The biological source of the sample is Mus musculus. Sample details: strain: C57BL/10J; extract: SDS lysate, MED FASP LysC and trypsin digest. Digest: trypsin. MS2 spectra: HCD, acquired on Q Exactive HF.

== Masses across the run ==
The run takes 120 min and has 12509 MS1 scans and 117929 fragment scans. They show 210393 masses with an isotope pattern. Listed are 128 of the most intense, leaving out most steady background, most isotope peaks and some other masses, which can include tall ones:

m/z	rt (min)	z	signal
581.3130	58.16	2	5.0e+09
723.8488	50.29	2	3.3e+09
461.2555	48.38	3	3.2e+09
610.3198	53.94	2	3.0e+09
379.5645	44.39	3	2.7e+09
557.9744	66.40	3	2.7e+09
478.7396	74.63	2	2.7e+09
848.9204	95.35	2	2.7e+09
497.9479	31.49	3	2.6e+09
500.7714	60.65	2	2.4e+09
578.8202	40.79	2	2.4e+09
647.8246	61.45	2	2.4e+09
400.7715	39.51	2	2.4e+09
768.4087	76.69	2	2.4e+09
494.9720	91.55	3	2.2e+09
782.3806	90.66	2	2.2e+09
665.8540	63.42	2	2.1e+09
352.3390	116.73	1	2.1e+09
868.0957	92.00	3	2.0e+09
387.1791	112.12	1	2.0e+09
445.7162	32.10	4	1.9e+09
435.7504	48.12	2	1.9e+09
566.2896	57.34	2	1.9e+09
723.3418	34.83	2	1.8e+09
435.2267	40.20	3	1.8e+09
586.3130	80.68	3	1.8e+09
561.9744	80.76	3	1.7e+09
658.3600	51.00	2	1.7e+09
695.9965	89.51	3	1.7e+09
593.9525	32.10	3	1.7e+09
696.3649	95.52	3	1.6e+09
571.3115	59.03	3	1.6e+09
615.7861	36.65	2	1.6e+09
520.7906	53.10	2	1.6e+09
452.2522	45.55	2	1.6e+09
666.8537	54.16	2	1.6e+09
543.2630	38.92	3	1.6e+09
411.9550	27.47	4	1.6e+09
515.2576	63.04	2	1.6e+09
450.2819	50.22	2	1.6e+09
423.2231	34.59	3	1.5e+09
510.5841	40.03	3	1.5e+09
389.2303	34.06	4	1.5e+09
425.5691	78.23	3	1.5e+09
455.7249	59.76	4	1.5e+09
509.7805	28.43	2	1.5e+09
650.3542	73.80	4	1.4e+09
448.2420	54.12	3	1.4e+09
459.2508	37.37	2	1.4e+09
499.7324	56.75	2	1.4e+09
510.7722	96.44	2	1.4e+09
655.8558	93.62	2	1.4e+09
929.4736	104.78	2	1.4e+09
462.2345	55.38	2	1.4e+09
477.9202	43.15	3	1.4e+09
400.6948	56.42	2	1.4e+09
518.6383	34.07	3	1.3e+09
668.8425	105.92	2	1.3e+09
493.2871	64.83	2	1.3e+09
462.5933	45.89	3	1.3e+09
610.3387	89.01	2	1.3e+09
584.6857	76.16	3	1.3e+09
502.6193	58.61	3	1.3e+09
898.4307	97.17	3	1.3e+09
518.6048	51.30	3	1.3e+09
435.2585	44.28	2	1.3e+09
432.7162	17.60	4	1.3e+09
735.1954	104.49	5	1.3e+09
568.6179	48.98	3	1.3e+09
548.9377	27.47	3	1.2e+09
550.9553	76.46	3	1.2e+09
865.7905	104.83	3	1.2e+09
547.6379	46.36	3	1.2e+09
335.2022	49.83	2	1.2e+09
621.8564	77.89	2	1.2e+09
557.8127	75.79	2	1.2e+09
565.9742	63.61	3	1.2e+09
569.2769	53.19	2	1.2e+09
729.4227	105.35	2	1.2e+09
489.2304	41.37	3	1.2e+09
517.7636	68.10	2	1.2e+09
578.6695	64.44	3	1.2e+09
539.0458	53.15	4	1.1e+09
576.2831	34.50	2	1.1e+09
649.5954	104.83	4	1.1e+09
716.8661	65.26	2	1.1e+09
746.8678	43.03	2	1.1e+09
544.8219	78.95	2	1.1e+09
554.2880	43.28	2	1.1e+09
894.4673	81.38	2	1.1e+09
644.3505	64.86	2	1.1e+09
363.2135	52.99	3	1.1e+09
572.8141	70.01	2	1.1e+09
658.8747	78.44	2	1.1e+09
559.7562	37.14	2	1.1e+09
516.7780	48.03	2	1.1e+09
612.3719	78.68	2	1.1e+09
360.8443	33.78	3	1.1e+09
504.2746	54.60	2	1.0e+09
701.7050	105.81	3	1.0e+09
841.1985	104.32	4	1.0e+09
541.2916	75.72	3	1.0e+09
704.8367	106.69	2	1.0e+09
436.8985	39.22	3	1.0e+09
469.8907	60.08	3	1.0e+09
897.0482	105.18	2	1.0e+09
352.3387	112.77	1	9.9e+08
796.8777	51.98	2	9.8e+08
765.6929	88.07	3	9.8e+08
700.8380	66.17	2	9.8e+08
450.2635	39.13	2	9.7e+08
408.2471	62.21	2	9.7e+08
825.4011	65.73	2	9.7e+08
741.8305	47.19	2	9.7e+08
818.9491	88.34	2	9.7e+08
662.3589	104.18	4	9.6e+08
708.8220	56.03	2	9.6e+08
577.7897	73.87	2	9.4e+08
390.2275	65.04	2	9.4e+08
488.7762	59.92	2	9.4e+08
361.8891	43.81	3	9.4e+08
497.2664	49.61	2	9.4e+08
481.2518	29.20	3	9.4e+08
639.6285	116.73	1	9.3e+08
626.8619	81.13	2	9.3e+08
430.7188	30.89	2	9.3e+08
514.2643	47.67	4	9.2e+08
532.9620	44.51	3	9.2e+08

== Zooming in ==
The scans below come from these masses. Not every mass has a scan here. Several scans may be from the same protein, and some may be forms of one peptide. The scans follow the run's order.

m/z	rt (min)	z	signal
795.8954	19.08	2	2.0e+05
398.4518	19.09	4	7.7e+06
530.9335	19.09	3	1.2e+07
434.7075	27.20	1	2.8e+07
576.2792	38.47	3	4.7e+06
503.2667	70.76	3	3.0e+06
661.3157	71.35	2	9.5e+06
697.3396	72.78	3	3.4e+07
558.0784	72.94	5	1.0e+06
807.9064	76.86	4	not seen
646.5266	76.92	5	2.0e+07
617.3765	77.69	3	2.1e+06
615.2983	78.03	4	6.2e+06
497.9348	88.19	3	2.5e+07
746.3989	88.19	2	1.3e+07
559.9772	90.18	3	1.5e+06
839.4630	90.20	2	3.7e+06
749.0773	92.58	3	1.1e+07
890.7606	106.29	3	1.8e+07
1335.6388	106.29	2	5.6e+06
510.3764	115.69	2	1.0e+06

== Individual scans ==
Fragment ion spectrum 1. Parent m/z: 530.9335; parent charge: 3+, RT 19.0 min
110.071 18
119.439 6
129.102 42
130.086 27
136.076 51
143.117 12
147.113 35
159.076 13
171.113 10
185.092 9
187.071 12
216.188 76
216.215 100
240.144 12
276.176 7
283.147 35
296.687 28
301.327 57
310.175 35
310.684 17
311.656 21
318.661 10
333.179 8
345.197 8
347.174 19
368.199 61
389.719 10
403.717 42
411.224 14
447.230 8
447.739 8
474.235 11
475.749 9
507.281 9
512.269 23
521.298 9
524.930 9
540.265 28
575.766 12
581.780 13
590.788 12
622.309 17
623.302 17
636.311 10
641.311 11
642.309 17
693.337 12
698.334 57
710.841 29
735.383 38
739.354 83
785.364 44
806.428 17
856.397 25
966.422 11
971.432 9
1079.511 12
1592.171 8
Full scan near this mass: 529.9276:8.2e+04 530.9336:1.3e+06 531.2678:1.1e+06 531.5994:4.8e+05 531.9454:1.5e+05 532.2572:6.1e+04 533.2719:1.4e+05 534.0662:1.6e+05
Matches:
  LGHRGVDASGETTYK (confidence 99%)
Source protein: Phosphatidylinositol 4-phosphate 5-kinase type-1 gamma (Pip5k1c, O70161)
Annotation: immonium H (110.071); y1-H2O (129.102); y1-NH3 (130.086); immonium Y (136.076); a2 (143.117); y1 (147.113); internal AS (159.076); b2 (171.113); internal DA (187.071); y2 (310.175); b6^2+ (310.684); b7^2+ (368.199); b8^2+ (403.717); y3 (411.224); b9^2+ (447.230); y13^3+ (474.235); b10^2+ (475.749); y4 (512.269); b5 (521.298); precursor-H2O^3+ (524.930); b11^2+ (540.265); b12-H2O^2+ (581.780); b12^2+ (590.788); y5-H2O (623.302); y5 (641.311); y12^2+ (642.309); y6 (698.334); y13^2+ (710.841); b7 (735.383); y14^2+ (739.354); y7 (785.364); b8 (806.428); y8 (856.397); y9 (971.432); b11 (1079.511)

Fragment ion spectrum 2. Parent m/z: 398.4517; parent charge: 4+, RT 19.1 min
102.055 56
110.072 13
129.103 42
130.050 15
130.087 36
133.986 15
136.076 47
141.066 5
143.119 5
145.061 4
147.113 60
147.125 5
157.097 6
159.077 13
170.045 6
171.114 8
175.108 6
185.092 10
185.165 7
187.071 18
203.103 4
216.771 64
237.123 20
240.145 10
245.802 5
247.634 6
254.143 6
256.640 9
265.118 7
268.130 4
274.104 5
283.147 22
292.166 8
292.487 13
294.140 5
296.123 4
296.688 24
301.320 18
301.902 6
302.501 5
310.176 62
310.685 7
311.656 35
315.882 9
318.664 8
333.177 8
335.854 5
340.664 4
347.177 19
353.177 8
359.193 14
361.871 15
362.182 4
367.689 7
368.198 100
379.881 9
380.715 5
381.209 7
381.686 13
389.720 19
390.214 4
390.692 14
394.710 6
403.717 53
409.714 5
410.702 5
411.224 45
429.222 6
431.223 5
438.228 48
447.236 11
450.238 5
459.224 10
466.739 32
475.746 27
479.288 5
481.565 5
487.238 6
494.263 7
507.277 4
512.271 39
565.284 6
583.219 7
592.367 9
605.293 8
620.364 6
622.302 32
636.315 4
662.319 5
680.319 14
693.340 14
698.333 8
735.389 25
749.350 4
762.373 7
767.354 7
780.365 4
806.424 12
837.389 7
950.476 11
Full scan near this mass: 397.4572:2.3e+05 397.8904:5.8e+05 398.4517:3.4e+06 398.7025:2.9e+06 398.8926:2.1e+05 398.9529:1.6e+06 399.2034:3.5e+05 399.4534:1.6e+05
The same neutral mass as scan 1, in a different charge state and at about the same time. Recurring here: scan 1's b8^2+, b9^2+, b10^2+, y1, y2, y3, y4 and y6.
Matches:
  LGHRGVDASGETTYK (confidence 99%)
Source protein: Phosphatidylinositol 4-phosphate 5-kinase type-1 gamma (Pip5k1c, O70161)
Annotation: immonium E (102.055); immonium H (110.072); y1-H2O (129.103); y1-NH3 (130.087); immonium Y (136.076); internal AS-H2O (141.066); a2 (143.119); internal SG (145.061); y1 (147.113); internal GV (157.097); internal AS (159.077); b2 (171.114); internal TT-CO (175.108); internal TT-H2O (185.092); internal DA (187.071); internal TT (203.103); internal TY-CO (237.123); b7^3+ (245.802); y4-H2O^2+ (247.634); y4^2+ (256.640); internal TY (265.118); internal DAS (274.104); y2-H2O (292.166); y2 (310.176); b6^2+ (310.685); y6-H2O^2+ (340.664); b7-H2O^2+ (359.193); b7^2+ (368.198); b8-H2O^2+ (394.710); b8^2+ (403.717); y3 (411.224); b9-H2O^2+ (438.228); b9^2+ (447.236); b10-H2O^2+ (466.739); b10^2+ (475.746); y4-H2O (494.263); y4 (512.271); a6 (592.367); b6 (620.364); y6-H2O (680.319); y6 (698.333); b7 (735.389); y7-H2O (767.354); b8 (806.424); b10 (950.476)

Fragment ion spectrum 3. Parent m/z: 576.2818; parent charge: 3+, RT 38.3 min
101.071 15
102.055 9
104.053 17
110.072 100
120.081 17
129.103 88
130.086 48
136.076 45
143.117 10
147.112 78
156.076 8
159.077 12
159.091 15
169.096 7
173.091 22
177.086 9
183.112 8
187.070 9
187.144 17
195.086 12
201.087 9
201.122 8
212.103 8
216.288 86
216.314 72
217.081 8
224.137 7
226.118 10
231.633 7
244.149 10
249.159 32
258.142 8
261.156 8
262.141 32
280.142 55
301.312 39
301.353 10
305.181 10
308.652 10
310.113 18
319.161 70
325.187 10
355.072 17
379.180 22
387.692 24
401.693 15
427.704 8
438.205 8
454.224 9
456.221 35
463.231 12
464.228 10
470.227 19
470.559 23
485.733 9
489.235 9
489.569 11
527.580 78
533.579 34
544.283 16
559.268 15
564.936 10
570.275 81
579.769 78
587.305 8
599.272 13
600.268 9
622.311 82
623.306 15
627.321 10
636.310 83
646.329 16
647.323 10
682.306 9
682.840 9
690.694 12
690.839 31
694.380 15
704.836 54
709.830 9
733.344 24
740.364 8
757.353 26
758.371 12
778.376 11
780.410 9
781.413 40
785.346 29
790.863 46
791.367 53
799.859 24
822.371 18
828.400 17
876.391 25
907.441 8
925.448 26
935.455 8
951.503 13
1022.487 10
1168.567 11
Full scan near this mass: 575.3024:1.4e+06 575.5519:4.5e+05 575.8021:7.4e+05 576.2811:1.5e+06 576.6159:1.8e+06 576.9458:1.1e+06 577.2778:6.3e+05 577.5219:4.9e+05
Matches:
  MRRDGWPAMGIHGDK (confidence 99%)
Source protein: Probable ATP-dependent RNA helicase DDX5 (Ddx5, Q61656)
Annotation: immonium M (104.053); immonium H (110.072); y1-H2O (129.103); y1-NH3 (130.086); y1 (147.112); immonium W (159.091); internal PA (169.096); internal HG (195.086); y2 (262.141); b4^2+ (280.142); b5^2+ (308.652); internal HGD (310.113); y3 (319.161); y7^2+ (379.180); b6^2+ (401.693); y4-H2O (438.205); y9-H2O^2+ (454.224); y4 (456.221); y9^2+ (463.231); b8^2+ (485.733); b4 (559.268); precursor-H2O^3+ (570.275); b10^2+ (579.769); b5-NH3 (599.272); b11^2+ (636.310); b12^2+ (704.836); b13^2+ (733.344); y7 (757.353); b6-NH3 (785.346); b14^2+ (790.863); b14^2+ 13C (791.367); y8 (828.400); y9-H2O (907.441); y9 (925.448); y11 (1168.567)

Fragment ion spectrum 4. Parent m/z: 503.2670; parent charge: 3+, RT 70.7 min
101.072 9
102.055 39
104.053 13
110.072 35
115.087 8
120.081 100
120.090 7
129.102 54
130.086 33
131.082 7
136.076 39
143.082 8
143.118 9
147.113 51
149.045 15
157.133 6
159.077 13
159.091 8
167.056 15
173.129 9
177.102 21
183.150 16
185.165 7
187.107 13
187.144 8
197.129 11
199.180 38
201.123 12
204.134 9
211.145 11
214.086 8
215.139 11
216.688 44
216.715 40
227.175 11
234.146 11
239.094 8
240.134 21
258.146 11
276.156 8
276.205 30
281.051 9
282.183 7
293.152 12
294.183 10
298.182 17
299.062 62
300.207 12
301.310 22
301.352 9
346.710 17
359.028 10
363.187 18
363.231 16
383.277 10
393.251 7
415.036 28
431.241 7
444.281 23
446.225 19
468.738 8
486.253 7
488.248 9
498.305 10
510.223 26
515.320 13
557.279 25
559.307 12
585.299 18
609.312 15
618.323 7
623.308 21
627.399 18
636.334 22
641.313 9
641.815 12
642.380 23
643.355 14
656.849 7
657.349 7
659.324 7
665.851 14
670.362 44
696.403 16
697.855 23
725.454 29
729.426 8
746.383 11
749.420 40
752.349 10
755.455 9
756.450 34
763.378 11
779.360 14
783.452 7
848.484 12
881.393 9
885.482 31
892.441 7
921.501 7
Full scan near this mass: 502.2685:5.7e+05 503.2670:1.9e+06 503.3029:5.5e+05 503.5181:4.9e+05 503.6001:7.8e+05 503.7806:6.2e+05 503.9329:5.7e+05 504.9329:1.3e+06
Matches:
  LIRLMEEIM(ox)SEK (confidence 99%)
Source protein: Probable ATP-dependent RNA helicase DDX5 (Ddx5, Q61656)
Annotation: immonium E (102.055); immonium M (104.053); y1-H2O (129.102); y1-NH3 (130.086); y1 (147.113); a2 (199.180); b2 (227.175); y2-H2O (258.146); y2 (276.156); y3 (363.187); b3 (383.277); y4-CH4SO (446.225); y4 (510.223); y5-CH4SO (559.307); y10-CH4SO^2+ (609.312); y5 (623.308); b5 (627.399); y10^2+ (641.313); y10^2+ 13C (641.815); y11-CH4SO^2+ (665.851); y11^2+ (697.855); y6 (752.349); b6 (756.450); y7 (881.393); b7 (885.482)
Likely also present: ASVIQDFVK, charge 2, m/z 503.78; its peaks: b2 (159.077); y3 (393.251); y5 (636.334); y6 (749.420); y7 (848.484)

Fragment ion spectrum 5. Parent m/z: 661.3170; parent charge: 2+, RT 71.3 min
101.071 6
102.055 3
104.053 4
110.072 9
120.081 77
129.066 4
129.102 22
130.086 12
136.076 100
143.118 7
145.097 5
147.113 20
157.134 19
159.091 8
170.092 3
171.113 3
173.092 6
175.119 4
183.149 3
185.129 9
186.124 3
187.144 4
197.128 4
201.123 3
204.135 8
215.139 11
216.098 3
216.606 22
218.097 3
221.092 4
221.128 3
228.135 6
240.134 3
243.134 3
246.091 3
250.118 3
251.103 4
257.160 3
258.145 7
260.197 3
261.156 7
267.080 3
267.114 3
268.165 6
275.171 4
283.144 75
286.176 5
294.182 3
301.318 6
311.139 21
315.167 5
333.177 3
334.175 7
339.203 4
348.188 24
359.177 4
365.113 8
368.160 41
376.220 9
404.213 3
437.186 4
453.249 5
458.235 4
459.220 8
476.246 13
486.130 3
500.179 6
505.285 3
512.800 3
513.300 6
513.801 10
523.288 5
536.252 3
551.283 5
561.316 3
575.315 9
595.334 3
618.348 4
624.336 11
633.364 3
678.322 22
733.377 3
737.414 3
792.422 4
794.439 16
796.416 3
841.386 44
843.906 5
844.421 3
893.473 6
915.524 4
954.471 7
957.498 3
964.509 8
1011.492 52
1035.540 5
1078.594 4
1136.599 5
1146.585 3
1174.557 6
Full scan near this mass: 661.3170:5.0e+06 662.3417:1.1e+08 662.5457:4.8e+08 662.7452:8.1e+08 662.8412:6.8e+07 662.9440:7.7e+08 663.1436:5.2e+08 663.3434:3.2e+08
Matches:
  FYGLYCVQSGGK (confidence 99%)
Source protein: Phosphatidylinositol 4-phosphate 5-kinase type-1 gamma (Pip5k1c, O70161)
Annotation: immonium Q (101.071); immonium F (120.081); y1-H2O (129.102); y1-NH3 (130.086); immonium Y (136.076); internal GL-CO (143.118); y1 (147.113); internal GL (171.113); y2-H2O (186.124); y2 (204.135); internal QS (216.098); internal YG (221.092); internal VQ (228.135); y3 (261.156); internal YC (267.080); a2 (283.144); b2 (311.139); internal VQS (315.167); internal YGL (334.175); y4 (348.188); b3 (368.160); internal GLYC (437.186); y5-H2O (458.235); y5-NH3 (459.220); y5 (476.246); y6 (575.315); y7 (678.322); y8 (841.386); y9 (954.471); y10 (1011.492); y11 (1174.557)
Likely also present: AITAATLQFAEGK, charge 2, m/z 660.87; its peaks: b2 (185.129); b3 (286.176); y3 (333.177); y4 (404.213); y5 (551.283); y7 (792.422); y8 (893.473); y9 (964.509); y10 (1035.540); y11 (1136.599)

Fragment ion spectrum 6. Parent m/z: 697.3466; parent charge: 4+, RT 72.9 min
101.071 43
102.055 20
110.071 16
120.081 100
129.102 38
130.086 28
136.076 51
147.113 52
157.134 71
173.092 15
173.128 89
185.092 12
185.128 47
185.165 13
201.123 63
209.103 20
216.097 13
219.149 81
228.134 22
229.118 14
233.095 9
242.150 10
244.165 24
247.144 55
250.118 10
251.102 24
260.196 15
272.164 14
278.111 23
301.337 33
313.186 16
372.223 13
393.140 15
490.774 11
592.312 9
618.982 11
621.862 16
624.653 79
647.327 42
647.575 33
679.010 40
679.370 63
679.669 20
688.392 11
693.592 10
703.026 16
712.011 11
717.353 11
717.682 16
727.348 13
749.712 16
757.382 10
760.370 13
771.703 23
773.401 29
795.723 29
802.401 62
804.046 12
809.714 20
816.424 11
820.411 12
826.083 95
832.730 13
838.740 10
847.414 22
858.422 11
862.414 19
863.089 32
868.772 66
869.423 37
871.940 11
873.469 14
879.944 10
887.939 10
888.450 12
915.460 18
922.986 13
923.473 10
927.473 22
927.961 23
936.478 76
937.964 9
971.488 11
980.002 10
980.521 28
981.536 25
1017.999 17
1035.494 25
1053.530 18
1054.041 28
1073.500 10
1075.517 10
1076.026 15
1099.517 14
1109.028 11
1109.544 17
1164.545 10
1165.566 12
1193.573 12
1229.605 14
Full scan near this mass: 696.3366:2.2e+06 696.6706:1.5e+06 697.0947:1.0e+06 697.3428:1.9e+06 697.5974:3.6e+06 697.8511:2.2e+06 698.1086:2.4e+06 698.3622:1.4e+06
Matches:
  FVINYDYPNSSEDYIHRIGRTAR (confidence 90%)
Source protein: Probable ATP-dependent RNA helicase DDX5 (Ddx5, Q61656)
Annotation: immonium E (102.055); immonium H (110.071); immonium F (120.081); immonium Y (136.076); a2 (219.149); b2 (247.144); internal NYD (393.140); y15^3+ (592.312); y10^2+ (621.862); y16^3+ (624.653); y17^3+ (679.010); y11^2+ (679.370); y18^3+ (717.353); y18^3+ 13C (717.682); y19^3+ (771.703); y20^3+ (809.714); y21^3+ (847.414); y15^2+ (887.939); y16-H2O^2+ (927.473); y16-NH3^2+ (927.961); y16^2+ (936.478); y17^2+ (1017.999); y18^2+ (1075.517); y18^2+ 13C (1076.026)

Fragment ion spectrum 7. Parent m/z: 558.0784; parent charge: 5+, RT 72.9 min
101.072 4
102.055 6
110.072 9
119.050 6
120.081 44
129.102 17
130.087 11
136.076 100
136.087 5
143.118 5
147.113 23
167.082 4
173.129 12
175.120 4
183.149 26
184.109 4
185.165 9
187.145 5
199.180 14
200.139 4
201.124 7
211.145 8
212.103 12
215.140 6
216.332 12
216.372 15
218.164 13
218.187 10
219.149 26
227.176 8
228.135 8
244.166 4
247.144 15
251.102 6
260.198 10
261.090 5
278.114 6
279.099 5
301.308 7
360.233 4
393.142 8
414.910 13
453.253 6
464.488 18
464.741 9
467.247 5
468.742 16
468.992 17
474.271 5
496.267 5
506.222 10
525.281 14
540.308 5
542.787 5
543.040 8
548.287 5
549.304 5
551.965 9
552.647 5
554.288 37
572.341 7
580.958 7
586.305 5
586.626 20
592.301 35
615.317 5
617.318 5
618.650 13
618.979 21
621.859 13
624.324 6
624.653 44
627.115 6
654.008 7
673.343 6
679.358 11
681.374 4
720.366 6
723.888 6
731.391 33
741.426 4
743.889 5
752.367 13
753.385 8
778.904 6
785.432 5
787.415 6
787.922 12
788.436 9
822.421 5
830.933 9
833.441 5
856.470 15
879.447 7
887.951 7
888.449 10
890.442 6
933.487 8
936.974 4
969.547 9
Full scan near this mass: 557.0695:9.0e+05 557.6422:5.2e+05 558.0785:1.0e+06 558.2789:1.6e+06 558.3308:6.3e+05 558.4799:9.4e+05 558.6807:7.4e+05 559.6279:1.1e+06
The same neutral mass as scan 6, at another charge and at about the same time. Shared peaks include scan 6's b2, y10^2+, y15^2+, y15^3+ and y16^3+.
Matches:
  FVINYDYPNSSEDYIHRIGRTAR (confidence 99%)
Source protein: Probable ATP-dependent RNA helicase DDX5 (Ddx5, Q61656)
Annotation: immonium E (102.055); immonium H (110.072); immonium F (120.081); immonium Y (136.076); y1 (175.120); a2 (219.149); b2 (247.144); b3 (360.233); internal NYD (393.142); y10^3+ (414.910); y11^3+ (453.253); b4 (474.271); y12^3+ (496.267); internal INYD (506.222); y13^3+ (525.281); y14^3+ (554.288); y15^3+ (592.301); y10^2+ (621.859); y16^3+ (624.653); y12^2+ (743.889); b6 (752.367); y13-NH3^2+ (778.904); y13^2+ (787.415); y13^2+ 13C (787.922); y14-NH3^2+ (822.421); y14^2+ (830.933); y15-NH3^2+ (879.447); y15^2+ (887.951); y15^2+ 13C (888.449)

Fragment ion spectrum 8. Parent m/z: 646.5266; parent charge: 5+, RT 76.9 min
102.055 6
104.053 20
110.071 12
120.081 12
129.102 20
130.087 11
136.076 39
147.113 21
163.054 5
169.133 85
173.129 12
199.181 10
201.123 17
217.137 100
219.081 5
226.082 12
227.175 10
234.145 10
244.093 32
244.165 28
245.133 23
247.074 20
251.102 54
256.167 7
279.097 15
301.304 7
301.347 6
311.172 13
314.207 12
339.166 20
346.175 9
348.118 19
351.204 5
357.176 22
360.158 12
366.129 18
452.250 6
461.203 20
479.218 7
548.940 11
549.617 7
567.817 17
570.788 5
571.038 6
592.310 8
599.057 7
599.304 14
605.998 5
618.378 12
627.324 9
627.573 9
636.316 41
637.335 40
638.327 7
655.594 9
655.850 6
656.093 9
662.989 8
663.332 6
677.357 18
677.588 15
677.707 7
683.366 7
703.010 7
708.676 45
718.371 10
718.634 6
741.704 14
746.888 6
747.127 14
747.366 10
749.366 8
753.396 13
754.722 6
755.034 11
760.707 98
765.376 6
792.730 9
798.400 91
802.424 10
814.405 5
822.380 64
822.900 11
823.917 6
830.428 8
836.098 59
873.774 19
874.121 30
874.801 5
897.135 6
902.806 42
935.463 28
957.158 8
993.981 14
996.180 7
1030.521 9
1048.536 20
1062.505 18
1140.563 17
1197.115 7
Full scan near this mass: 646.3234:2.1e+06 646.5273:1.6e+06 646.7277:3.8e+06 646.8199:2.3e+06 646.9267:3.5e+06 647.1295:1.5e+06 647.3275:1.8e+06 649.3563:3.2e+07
Matches:
  IMDYSLLLGVHNIDQQERERQAEGAQSK (confidence 90%)
Source protein: Phosphatidylinositol 4-phosphate 5-kinase type-1 gamma (Pip5k1c, O70161)
Annotation: immonium E (102.055); immonium M (104.053); immonium H (110.071); y1-H2O (129.102); y1-NH3 (130.087); immonium Y (136.076); y1 (147.113); a2 (217.137); y2 (234.145); b2 (245.133); internal SLL (314.207); internal DYS-H2O (348.118); internal IDQ (357.176); b3 (360.158); internal DYS (366.129); y14^3+ (548.940); y17^3+ (662.989); y18^3+ (708.676); y19^3+ (741.704); y20^3+ (760.707); y21^3+ (798.400); y14-NH3^2+ (814.405); y14^2+ (822.900); y22^3+ (836.098); y24^3+ (902.806); y25^3+ (957.158); y17^2+ (993.981); y18^2+ (1062.505); y20^2+ (1140.563); y21^2+ (1197.115)

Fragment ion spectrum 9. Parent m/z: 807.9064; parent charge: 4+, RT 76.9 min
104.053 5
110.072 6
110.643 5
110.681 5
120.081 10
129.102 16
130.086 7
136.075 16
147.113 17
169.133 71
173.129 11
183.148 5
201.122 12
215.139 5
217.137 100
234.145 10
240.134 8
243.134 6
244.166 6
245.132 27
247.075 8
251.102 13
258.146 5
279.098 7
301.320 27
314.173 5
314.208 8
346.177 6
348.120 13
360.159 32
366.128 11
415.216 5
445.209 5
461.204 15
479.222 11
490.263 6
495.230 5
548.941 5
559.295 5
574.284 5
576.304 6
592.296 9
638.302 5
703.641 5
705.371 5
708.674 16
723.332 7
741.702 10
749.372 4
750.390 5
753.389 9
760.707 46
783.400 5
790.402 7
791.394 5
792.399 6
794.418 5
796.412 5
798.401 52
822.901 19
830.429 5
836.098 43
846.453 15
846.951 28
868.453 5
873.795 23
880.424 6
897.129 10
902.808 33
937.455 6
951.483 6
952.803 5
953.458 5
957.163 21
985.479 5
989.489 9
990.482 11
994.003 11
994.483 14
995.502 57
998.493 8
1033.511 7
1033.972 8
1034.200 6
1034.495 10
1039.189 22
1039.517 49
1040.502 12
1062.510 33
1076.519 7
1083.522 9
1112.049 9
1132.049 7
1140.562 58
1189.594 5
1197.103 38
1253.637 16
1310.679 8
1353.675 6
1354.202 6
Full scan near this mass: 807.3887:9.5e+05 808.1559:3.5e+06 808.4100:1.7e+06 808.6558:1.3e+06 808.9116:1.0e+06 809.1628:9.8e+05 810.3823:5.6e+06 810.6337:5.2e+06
The same neutral mass as scan 8, in a different charge state and at about the same time. Shared peaks include scan 8's y19^3+, y20^2+, y20^3+, y21^2+, y21^3+, y22^3+, y24^3+ and y25^3+.
Matches:
  IMDYSLLLGVHNIDQQERERQAEGAQSK (confidence 99%)
Source protein: Phosphatidylinositol 4-phosphate 5-kinase type-1 gamma (Pip5k1c, O70161)
Annotation: immonium M (104.053); immonium H (110.072); y1-H2O (129.102); y1-NH3 (130.086); immonium Y (136.075); y1 (147.113); internal SL-CO (173.129); internal SL (201.122); a2 (217.137); y2 (234.145); b2 (245.132); internal MD (247.075); internal YS (251.102); internal DY (279.098); internal SLL (314.208); internal DYS-H2O (348.120); b3 (360.159); internal DYS (366.128); y5 (490.263); y14^3+ (548.941); y18^3+ (708.674); b6 (723.332); y19^3+ (741.702); y20^3+ (760.707); y21^3+ (798.401); y14^2+ (822.901); y22^3+ (836.098); y23^3+ (873.795); y15^2+ (880.424); y24^3+ (902.808); y25^3+ (957.163); b17^2+ (985.479); y26^3+ (995.502); y27^3+ (1039.189); y27^3+ 13C (1039.517); y18^2+ (1062.510); y19^2+ (1112.049); y20-NH3^2+ (1132.049); y20^2+ (1140.562); y21^2+ (1197.103); y22^2+ (1253.637)

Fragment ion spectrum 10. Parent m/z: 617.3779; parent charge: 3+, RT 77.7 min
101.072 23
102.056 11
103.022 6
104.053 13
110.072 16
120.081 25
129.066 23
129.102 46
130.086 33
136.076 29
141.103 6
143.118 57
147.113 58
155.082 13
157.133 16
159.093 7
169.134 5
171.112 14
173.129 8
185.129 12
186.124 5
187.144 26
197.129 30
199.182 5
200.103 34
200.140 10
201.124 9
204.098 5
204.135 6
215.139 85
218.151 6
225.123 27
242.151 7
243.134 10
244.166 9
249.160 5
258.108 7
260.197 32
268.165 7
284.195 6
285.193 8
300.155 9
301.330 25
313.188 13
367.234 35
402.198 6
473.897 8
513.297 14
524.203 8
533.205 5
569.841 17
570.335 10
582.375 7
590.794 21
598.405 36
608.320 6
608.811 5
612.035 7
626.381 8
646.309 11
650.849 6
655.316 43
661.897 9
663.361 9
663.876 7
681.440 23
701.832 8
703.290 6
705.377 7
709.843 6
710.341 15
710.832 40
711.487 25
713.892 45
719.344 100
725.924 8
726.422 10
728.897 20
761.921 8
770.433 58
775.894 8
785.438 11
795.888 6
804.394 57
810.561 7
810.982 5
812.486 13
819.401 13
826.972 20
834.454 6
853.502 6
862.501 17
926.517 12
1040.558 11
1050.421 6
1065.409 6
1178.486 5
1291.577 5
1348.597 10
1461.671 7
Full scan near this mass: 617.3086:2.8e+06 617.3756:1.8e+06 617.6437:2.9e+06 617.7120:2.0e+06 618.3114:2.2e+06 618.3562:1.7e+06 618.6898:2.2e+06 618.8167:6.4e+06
Matches:
  NIRVVVMNNVLPRVVK (confidence 99%)
Source protein: Phosphatidylinositol 4-phosphate 5-kinase type-1 gamma (Pip5k1c, O70161)
Annotation: immonium M (104.053); y1-H2O (129.102); y1-NH3 (130.086); y1 (147.113); y3^2+ (173.129); a2 (200.140); b4^2+ (242.151); b5 (582.375); y5 (598.405); b6 (681.440); y6 (711.487); y7 (810.561); b7 (812.486); b8 (926.517); b9 (1040.558)

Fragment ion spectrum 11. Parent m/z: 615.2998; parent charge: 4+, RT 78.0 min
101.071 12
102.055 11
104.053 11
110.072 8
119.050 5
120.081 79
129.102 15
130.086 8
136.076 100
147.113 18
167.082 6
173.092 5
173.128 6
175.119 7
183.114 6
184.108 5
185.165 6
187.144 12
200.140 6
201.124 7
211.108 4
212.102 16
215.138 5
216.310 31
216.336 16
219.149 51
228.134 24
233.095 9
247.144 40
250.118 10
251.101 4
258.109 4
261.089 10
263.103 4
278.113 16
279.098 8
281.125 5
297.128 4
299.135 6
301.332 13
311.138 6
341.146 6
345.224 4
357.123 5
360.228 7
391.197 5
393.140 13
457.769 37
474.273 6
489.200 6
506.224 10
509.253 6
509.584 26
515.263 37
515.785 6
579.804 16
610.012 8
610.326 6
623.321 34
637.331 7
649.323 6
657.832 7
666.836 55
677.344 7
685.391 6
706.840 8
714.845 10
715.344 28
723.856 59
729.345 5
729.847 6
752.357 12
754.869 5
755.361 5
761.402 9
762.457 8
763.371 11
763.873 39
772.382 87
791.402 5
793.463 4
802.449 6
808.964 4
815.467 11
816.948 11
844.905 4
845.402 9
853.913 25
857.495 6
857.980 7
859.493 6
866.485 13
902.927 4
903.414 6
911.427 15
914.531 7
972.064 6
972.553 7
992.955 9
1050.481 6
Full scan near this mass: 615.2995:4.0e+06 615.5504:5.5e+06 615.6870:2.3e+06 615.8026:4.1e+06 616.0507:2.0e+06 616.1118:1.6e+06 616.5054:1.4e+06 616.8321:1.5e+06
Against scan 7, the neutral mass is about 328.19 Da lighter. Recurring here: that scan's b2, b3, b4, b6 and y1. Moved by the same mass, divided by the ion's charge: scan 7's y10^2+ to 457.769 (y7^2+ here), y12^2+ to 579.804 (y9^2+ here), y13^2+ to 623.321 (y10^2+ here), y14^2+ to 666.836 (y11^2+ here), y15^2+ to 723.856 (y12^2+ here).
Matches:
  FVINYDYPNSSEDYIHRIGR (confidence 99%)
Source protein: Probable ATP-dependent RNA helicase DDX5 (Ddx5, Q61656)
Annotation: immonium E (102.055); immonium H (110.072); immonium F (120.081); immonium Y (136.076); y1 (175.119); internal PN-CO (184.108); internal IN-CO (200.140); internal PN (212.102); a2 (219.149); internal IN (228.134); b2 (247.144); internal NY-CO (250.118); internal YD-CO (251.101); internal NY (278.113); internal YD (279.098); internal PNS-H2O (281.125); internal PNS (299.135); y3 (345.224); b3 (360.228); internal INY (391.197); internal NYD (393.140); y7^2+ (457.769); b4 (474.273); internal INYD (506.224); y13^3+ (515.263); y9^2+ (579.804); y10^2+ (623.321); b5 (637.331); y11-H2O^2+ (657.832); y11^2+ (666.836); y12-H2O^2+ (714.845); y12-NH3^2+ (715.344); y12^2+ (723.856); b6 (752.357); y13-H2O^2+ (763.371); y13-NH3^2+ (763.873); y13^2+ (772.382); y14-H2O^2+ (844.905); y14-NH3^2+ (845.402); y14^2+ (853.913); y15^2+ (911.427); y7 (914.531); y16^2+ (992.955)

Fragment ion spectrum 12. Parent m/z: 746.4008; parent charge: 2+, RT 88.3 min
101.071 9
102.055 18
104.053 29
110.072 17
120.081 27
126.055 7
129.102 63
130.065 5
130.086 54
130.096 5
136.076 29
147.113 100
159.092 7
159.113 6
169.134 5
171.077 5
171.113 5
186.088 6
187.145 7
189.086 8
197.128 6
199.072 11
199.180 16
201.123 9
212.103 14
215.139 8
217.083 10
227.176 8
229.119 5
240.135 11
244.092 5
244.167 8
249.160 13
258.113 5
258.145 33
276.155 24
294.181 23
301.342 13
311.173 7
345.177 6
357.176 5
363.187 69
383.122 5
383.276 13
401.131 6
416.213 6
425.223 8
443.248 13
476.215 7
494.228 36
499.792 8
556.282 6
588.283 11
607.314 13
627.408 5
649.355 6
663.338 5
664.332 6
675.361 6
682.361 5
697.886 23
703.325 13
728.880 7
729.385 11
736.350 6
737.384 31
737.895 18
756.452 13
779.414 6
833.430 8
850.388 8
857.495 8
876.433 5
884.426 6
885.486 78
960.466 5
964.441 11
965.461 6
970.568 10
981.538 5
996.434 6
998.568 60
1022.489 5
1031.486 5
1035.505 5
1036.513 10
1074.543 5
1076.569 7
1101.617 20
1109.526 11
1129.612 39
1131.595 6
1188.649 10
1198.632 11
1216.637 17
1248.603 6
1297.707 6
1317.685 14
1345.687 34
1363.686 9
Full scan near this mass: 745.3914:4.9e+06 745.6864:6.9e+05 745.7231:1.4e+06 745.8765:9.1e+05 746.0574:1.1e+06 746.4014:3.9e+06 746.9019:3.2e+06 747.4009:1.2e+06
Compared with scan 4, the neutral mass is about 15.99 Da lighter. Shared peaks include scan 4's b2, b3, b5, b6, b7, y1, y2 and y3. Moved by the same mass: that scan's y4 to 494.228, y5 to 607.314, y6 to 736.350.
Matches:
  LIRLMEEIMSEK (confidence 99%)
Source protein: Probable ATP-dependent RNA helicase DDX5 (Ddx5, Q61656)
Annotation: immonium E (102.055); immonium M (104.053); y1-H2O (129.102); y1-NH3 (130.086); y1 (147.113); internal SE-CO (189.086); internal SE-H2O (199.072); a2 (199.180); internal SE (217.083); b2 (227.176); y2-H2O (258.145); y2 (276.155); y3-H2O (345.177); y3 (363.187); b3 (383.276); b7^2+ (443.248); y4-H2O (476.215); y4 (494.228); b8^2+ (499.792); y5 (607.314); b5 (627.408); y6 (736.350); precursor-H2O^2+ (737.384); precursor-NH3^2+ (737.895); b6 (756.452); a7 (857.495); b7 (885.486); b8-NH3 (981.538); y8 (996.434); b8 (998.568); a9 (1101.617); y9 (1109.526); b9 (1129.612); a10 (1188.649); b10-H2O (1198.632); b10 (1216.637); y10-NH3 (1248.603); a11 (1317.685); b11 (1345.687)

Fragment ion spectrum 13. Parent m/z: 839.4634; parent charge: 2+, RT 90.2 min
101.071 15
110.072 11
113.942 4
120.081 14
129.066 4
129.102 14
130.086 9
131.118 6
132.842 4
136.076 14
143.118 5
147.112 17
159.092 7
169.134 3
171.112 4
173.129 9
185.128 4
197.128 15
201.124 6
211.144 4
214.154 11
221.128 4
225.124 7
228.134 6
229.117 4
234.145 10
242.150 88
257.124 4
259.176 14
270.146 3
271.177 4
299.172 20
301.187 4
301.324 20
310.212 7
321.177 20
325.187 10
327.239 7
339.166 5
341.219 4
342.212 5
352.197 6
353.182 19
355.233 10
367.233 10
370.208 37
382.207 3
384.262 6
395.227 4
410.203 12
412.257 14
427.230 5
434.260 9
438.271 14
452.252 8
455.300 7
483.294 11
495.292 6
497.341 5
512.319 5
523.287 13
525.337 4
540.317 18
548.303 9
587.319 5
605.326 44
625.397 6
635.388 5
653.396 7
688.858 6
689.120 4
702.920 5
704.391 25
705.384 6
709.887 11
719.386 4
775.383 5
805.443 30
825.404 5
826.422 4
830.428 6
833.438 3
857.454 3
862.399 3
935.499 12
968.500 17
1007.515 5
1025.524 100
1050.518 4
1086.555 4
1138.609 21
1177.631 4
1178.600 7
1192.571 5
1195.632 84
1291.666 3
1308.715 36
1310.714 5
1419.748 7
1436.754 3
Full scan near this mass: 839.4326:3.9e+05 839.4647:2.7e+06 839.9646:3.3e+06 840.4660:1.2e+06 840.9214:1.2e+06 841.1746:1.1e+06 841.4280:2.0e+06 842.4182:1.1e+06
Matches:
  GAIQLGIGYTVGNLSSK (confidence 99%)
Source protein: Phosphatidylinositol 4-phosphate 5-kinase type-1 gamma (Pip5k1c, O70161)
Annotation: a2 (101.071); b2 (129.066); y1-H2O (129.102); y1-NH3 (130.086); immonium Y (136.076); internal LG-CO (143.118); y1 (147.112); internal LG (171.112); internal TV-CO (173.129); internal AI (185.128); internal TV (201.124); a3 (214.154); internal NL (228.134); y2 (234.145); b3 (242.150); internal QLG (299.172); y3 (321.177); internal LGIG (341.219); a4 (342.212); b4-H2O (352.197); b4-NH3 (353.182); internal IQL (355.233); b4 (370.208); internal IQLG (412.257); y4 (434.260); a5 (455.300); b5 (483.294); a6 (512.319); b6-NH3 (523.287); b6 (540.317); y5 (548.303); y6-H2O (587.319); y6 (605.326); b7-H2O (635.388); b7 (653.396); y7 (704.391); y14-H2O^2+ (709.887); y8 (805.443); y9 (968.500); y10-H2O (1007.515); y10 (1025.524); y11 (1138.609); y12-H2O (1177.631); y12-NH3 (1178.600); y12 (1195.632); y13 (1308.715); y14-NH3 (1419.748)

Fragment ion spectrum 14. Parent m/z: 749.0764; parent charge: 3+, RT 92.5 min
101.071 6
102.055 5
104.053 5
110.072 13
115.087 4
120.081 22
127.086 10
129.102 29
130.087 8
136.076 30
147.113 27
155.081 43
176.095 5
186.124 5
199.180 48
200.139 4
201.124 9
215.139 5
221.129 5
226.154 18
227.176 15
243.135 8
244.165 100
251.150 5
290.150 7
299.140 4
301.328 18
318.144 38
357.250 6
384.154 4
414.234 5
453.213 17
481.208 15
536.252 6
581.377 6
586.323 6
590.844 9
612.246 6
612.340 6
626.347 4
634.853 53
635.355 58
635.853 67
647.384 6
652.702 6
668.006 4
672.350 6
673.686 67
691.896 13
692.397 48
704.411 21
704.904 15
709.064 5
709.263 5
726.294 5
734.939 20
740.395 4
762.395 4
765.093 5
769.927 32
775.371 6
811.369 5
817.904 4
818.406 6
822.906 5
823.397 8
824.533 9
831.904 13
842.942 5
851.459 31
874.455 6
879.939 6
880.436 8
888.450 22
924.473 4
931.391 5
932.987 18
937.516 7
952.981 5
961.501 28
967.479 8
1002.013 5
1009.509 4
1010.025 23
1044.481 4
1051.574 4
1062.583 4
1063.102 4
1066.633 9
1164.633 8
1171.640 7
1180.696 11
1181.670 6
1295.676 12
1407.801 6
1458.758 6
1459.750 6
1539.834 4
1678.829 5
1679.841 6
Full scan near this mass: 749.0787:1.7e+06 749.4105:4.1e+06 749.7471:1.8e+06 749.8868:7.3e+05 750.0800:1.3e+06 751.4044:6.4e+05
Matches:
  LLPGYYMNLNQNPRTLLPK (confidence 99%)
Source protein: Phosphatidylinositol 4-phosphate 5-kinase type-1 gamma (Pip5k1c, O70161) (or a close relative)
Annotation: immonium Q (101.071); immonium M (104.053); y1-H2O (129.102); y1-NH3 (130.087); immonium Y (136.076); y1 (147.113); a2 (199.180); y2-H2O (226.154); b2 (227.176); y2 (244.165); internal PGY (318.144); y3 (357.250); internal GYY (384.154); internal PGYY (481.208); internal PRTLL (581.377); y10^2+ (590.844); internal PGYYM (612.246); y11^2+ (647.384); y17^3+ (673.686); y12^2+ (704.411); internal PGYYMN (726.294); y13^2+ (769.927); y7 (824.533); y14-NH3^2+ (842.942); y14^2+ (851.459); b15-NH3^2+ (879.939); b15-NH3^2+ 13C (880.436); b15^2+ (888.450); y15-NH3^2+ (924.473); y15^2+ (932.987); y16-NH3^2+ (952.981); y16^2+ (961.501); y17^2+ (1010.025); y9 (1066.633); y12 (1407.801)

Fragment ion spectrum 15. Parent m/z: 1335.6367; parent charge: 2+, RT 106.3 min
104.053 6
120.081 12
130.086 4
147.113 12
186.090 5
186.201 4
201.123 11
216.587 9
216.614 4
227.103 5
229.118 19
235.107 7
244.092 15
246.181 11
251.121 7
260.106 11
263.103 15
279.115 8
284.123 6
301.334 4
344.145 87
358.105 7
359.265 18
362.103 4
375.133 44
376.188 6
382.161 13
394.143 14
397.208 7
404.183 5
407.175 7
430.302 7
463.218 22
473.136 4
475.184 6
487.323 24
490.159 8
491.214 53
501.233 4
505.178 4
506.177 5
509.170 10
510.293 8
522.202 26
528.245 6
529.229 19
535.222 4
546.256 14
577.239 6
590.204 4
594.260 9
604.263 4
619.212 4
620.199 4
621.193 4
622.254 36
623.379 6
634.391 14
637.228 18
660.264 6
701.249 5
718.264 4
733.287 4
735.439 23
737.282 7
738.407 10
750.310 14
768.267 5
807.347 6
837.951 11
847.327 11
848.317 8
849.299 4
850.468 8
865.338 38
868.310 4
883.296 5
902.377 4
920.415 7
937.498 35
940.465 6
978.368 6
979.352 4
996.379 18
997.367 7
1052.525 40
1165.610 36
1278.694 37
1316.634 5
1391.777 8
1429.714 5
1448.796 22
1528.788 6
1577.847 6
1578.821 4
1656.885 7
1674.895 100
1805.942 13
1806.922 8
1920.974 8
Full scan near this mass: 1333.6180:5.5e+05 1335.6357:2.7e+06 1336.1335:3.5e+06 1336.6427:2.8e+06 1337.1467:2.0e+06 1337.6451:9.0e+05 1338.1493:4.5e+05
Matches:
  DLDFMQDMPEGLLLDSDTFGALVK (confidence 99%)
Source protein: Phosphatidylinositol 4-phosphate 5-kinase type-1 gamma (Pip5k1c, O70161)
Annotation: immonium M (104.053); immonium F (120.081); y1-NH3 (130.086); y1 (147.113); a2 (201.123); internal PE (227.103); b2 (229.118); internal DF-CO (235.107); internal QD (244.092); y2 (246.181); internal FM-CO (251.121); internal MQ (260.106); internal DF (263.103); internal FM (279.115); internal PEG (284.123); b3 (344.145); y3 (359.265); internal MQD (375.133); internal LDF (376.188); internal DFM (394.143); internal PEGL (397.208); internal FMQ (407.175); y4 (430.302); a4 (463.218); y5 (487.323); b4 (491.214); internal MQDM (506.177); internal PEGLL (510.293); internal DFMQ (522.202); a5 (594.260); b5 (622.254); internal PEGLLL (623.379); y6 (634.391); b6-NH3 (733.287); y7 (735.439); b6 (750.310); y16^2+ (837.951); b7-H2O (847.327); b7-NH3 (848.317); y8 (850.468); b7 (865.338); y9 (937.498); b8-H2O (978.368); b8-NH3 (979.352); b8 (996.379); y10 (1052.525); y11 (1165.610); y12 (1278.694); y13 (1391.777); y14 (1448.796); y15 (1577.847); y16-H2O (1656.885); y16 (1674.895); y17 (1805.942); y18 (1920.974)

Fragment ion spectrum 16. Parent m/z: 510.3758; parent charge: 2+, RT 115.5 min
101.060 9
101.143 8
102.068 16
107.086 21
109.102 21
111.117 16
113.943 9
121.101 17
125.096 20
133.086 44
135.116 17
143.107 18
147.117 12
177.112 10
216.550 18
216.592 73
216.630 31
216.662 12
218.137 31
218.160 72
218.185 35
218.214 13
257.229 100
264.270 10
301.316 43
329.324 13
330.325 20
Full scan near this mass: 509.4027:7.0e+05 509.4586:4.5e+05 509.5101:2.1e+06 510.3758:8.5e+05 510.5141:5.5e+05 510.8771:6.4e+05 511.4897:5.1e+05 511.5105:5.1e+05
Matches: not identified

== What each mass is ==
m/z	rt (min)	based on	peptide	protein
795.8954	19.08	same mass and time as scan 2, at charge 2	LGHRGVDASGETTYK	Pip5k1c
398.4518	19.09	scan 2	LGHRGVDASGETTYK	Pip5k1c
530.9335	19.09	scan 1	LGHRGVDASGETTYK	Pip5k1c
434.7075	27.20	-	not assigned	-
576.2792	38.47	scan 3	MRRDGWPAMGIHGDK	Ddx5
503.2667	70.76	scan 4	LIRLMEEIM(ox)SEK	Ddx5
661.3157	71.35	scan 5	FYGLYCVQSGGK	Pip5k1c
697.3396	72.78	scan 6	FVINYDYPNSSEDYIHRIGRTAR	Ddx5
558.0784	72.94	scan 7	FVINYDYPNSSEDYIHRIGRTAR	Ddx5
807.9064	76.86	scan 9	IMDYSLLLGVHNIDQQERERQAEGAQSK	Pip5k1c
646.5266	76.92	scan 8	IMDYSLLLGVHNIDQQERERQAEGAQSK	Pip5k1c
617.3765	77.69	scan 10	NIRVVVMNNVLPRVVK	Pip5k1c
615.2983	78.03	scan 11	FVINYDYPNSSEDYIHRIGR	Ddx5
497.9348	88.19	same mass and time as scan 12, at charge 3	LIRLMEEIMSEK	Ddx5
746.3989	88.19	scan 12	LIRLMEEIMSEK	Ddx5
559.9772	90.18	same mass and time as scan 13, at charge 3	GAIQLGIGYTVGNLSSK	Pip5k1c
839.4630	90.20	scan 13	GAIQLGIGYTVGNLSSK	Pip5k1c
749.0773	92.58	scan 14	LLPGYYMNLNQNPRTLLPK	Pip5k1c (or a close relative)
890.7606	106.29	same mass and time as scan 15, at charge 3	DLDFMQDMPEGLLLDSDTFGALVK	Pip5k1c
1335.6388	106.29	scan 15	DLDFMQDMPEGLLLDSDTFGALVK	Pip5k1c
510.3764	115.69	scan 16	not assigned	-

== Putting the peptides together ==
- Scans 1, 2, 5, 8, 9, 10, 13, 14 and 15: 7 peptides of Phosphatidylinositol 4-phosphate 5-kinase type-1 gamma (Pip5k1c, O70161). These scans cover residues 58-72, 81-97, 201-247, 277-300 and 314-341 of its 661 residues. 1 of the peptides could also come from a close relative.
- Scans 3, 4, 6, 7, 11 and 12: 4 peptides of Probable ATP-dependent RNA helicase DDX5 (Ddx5, Q61656). These scans cover residues 329-340, 361-375 and 412-434 of its 614 residues.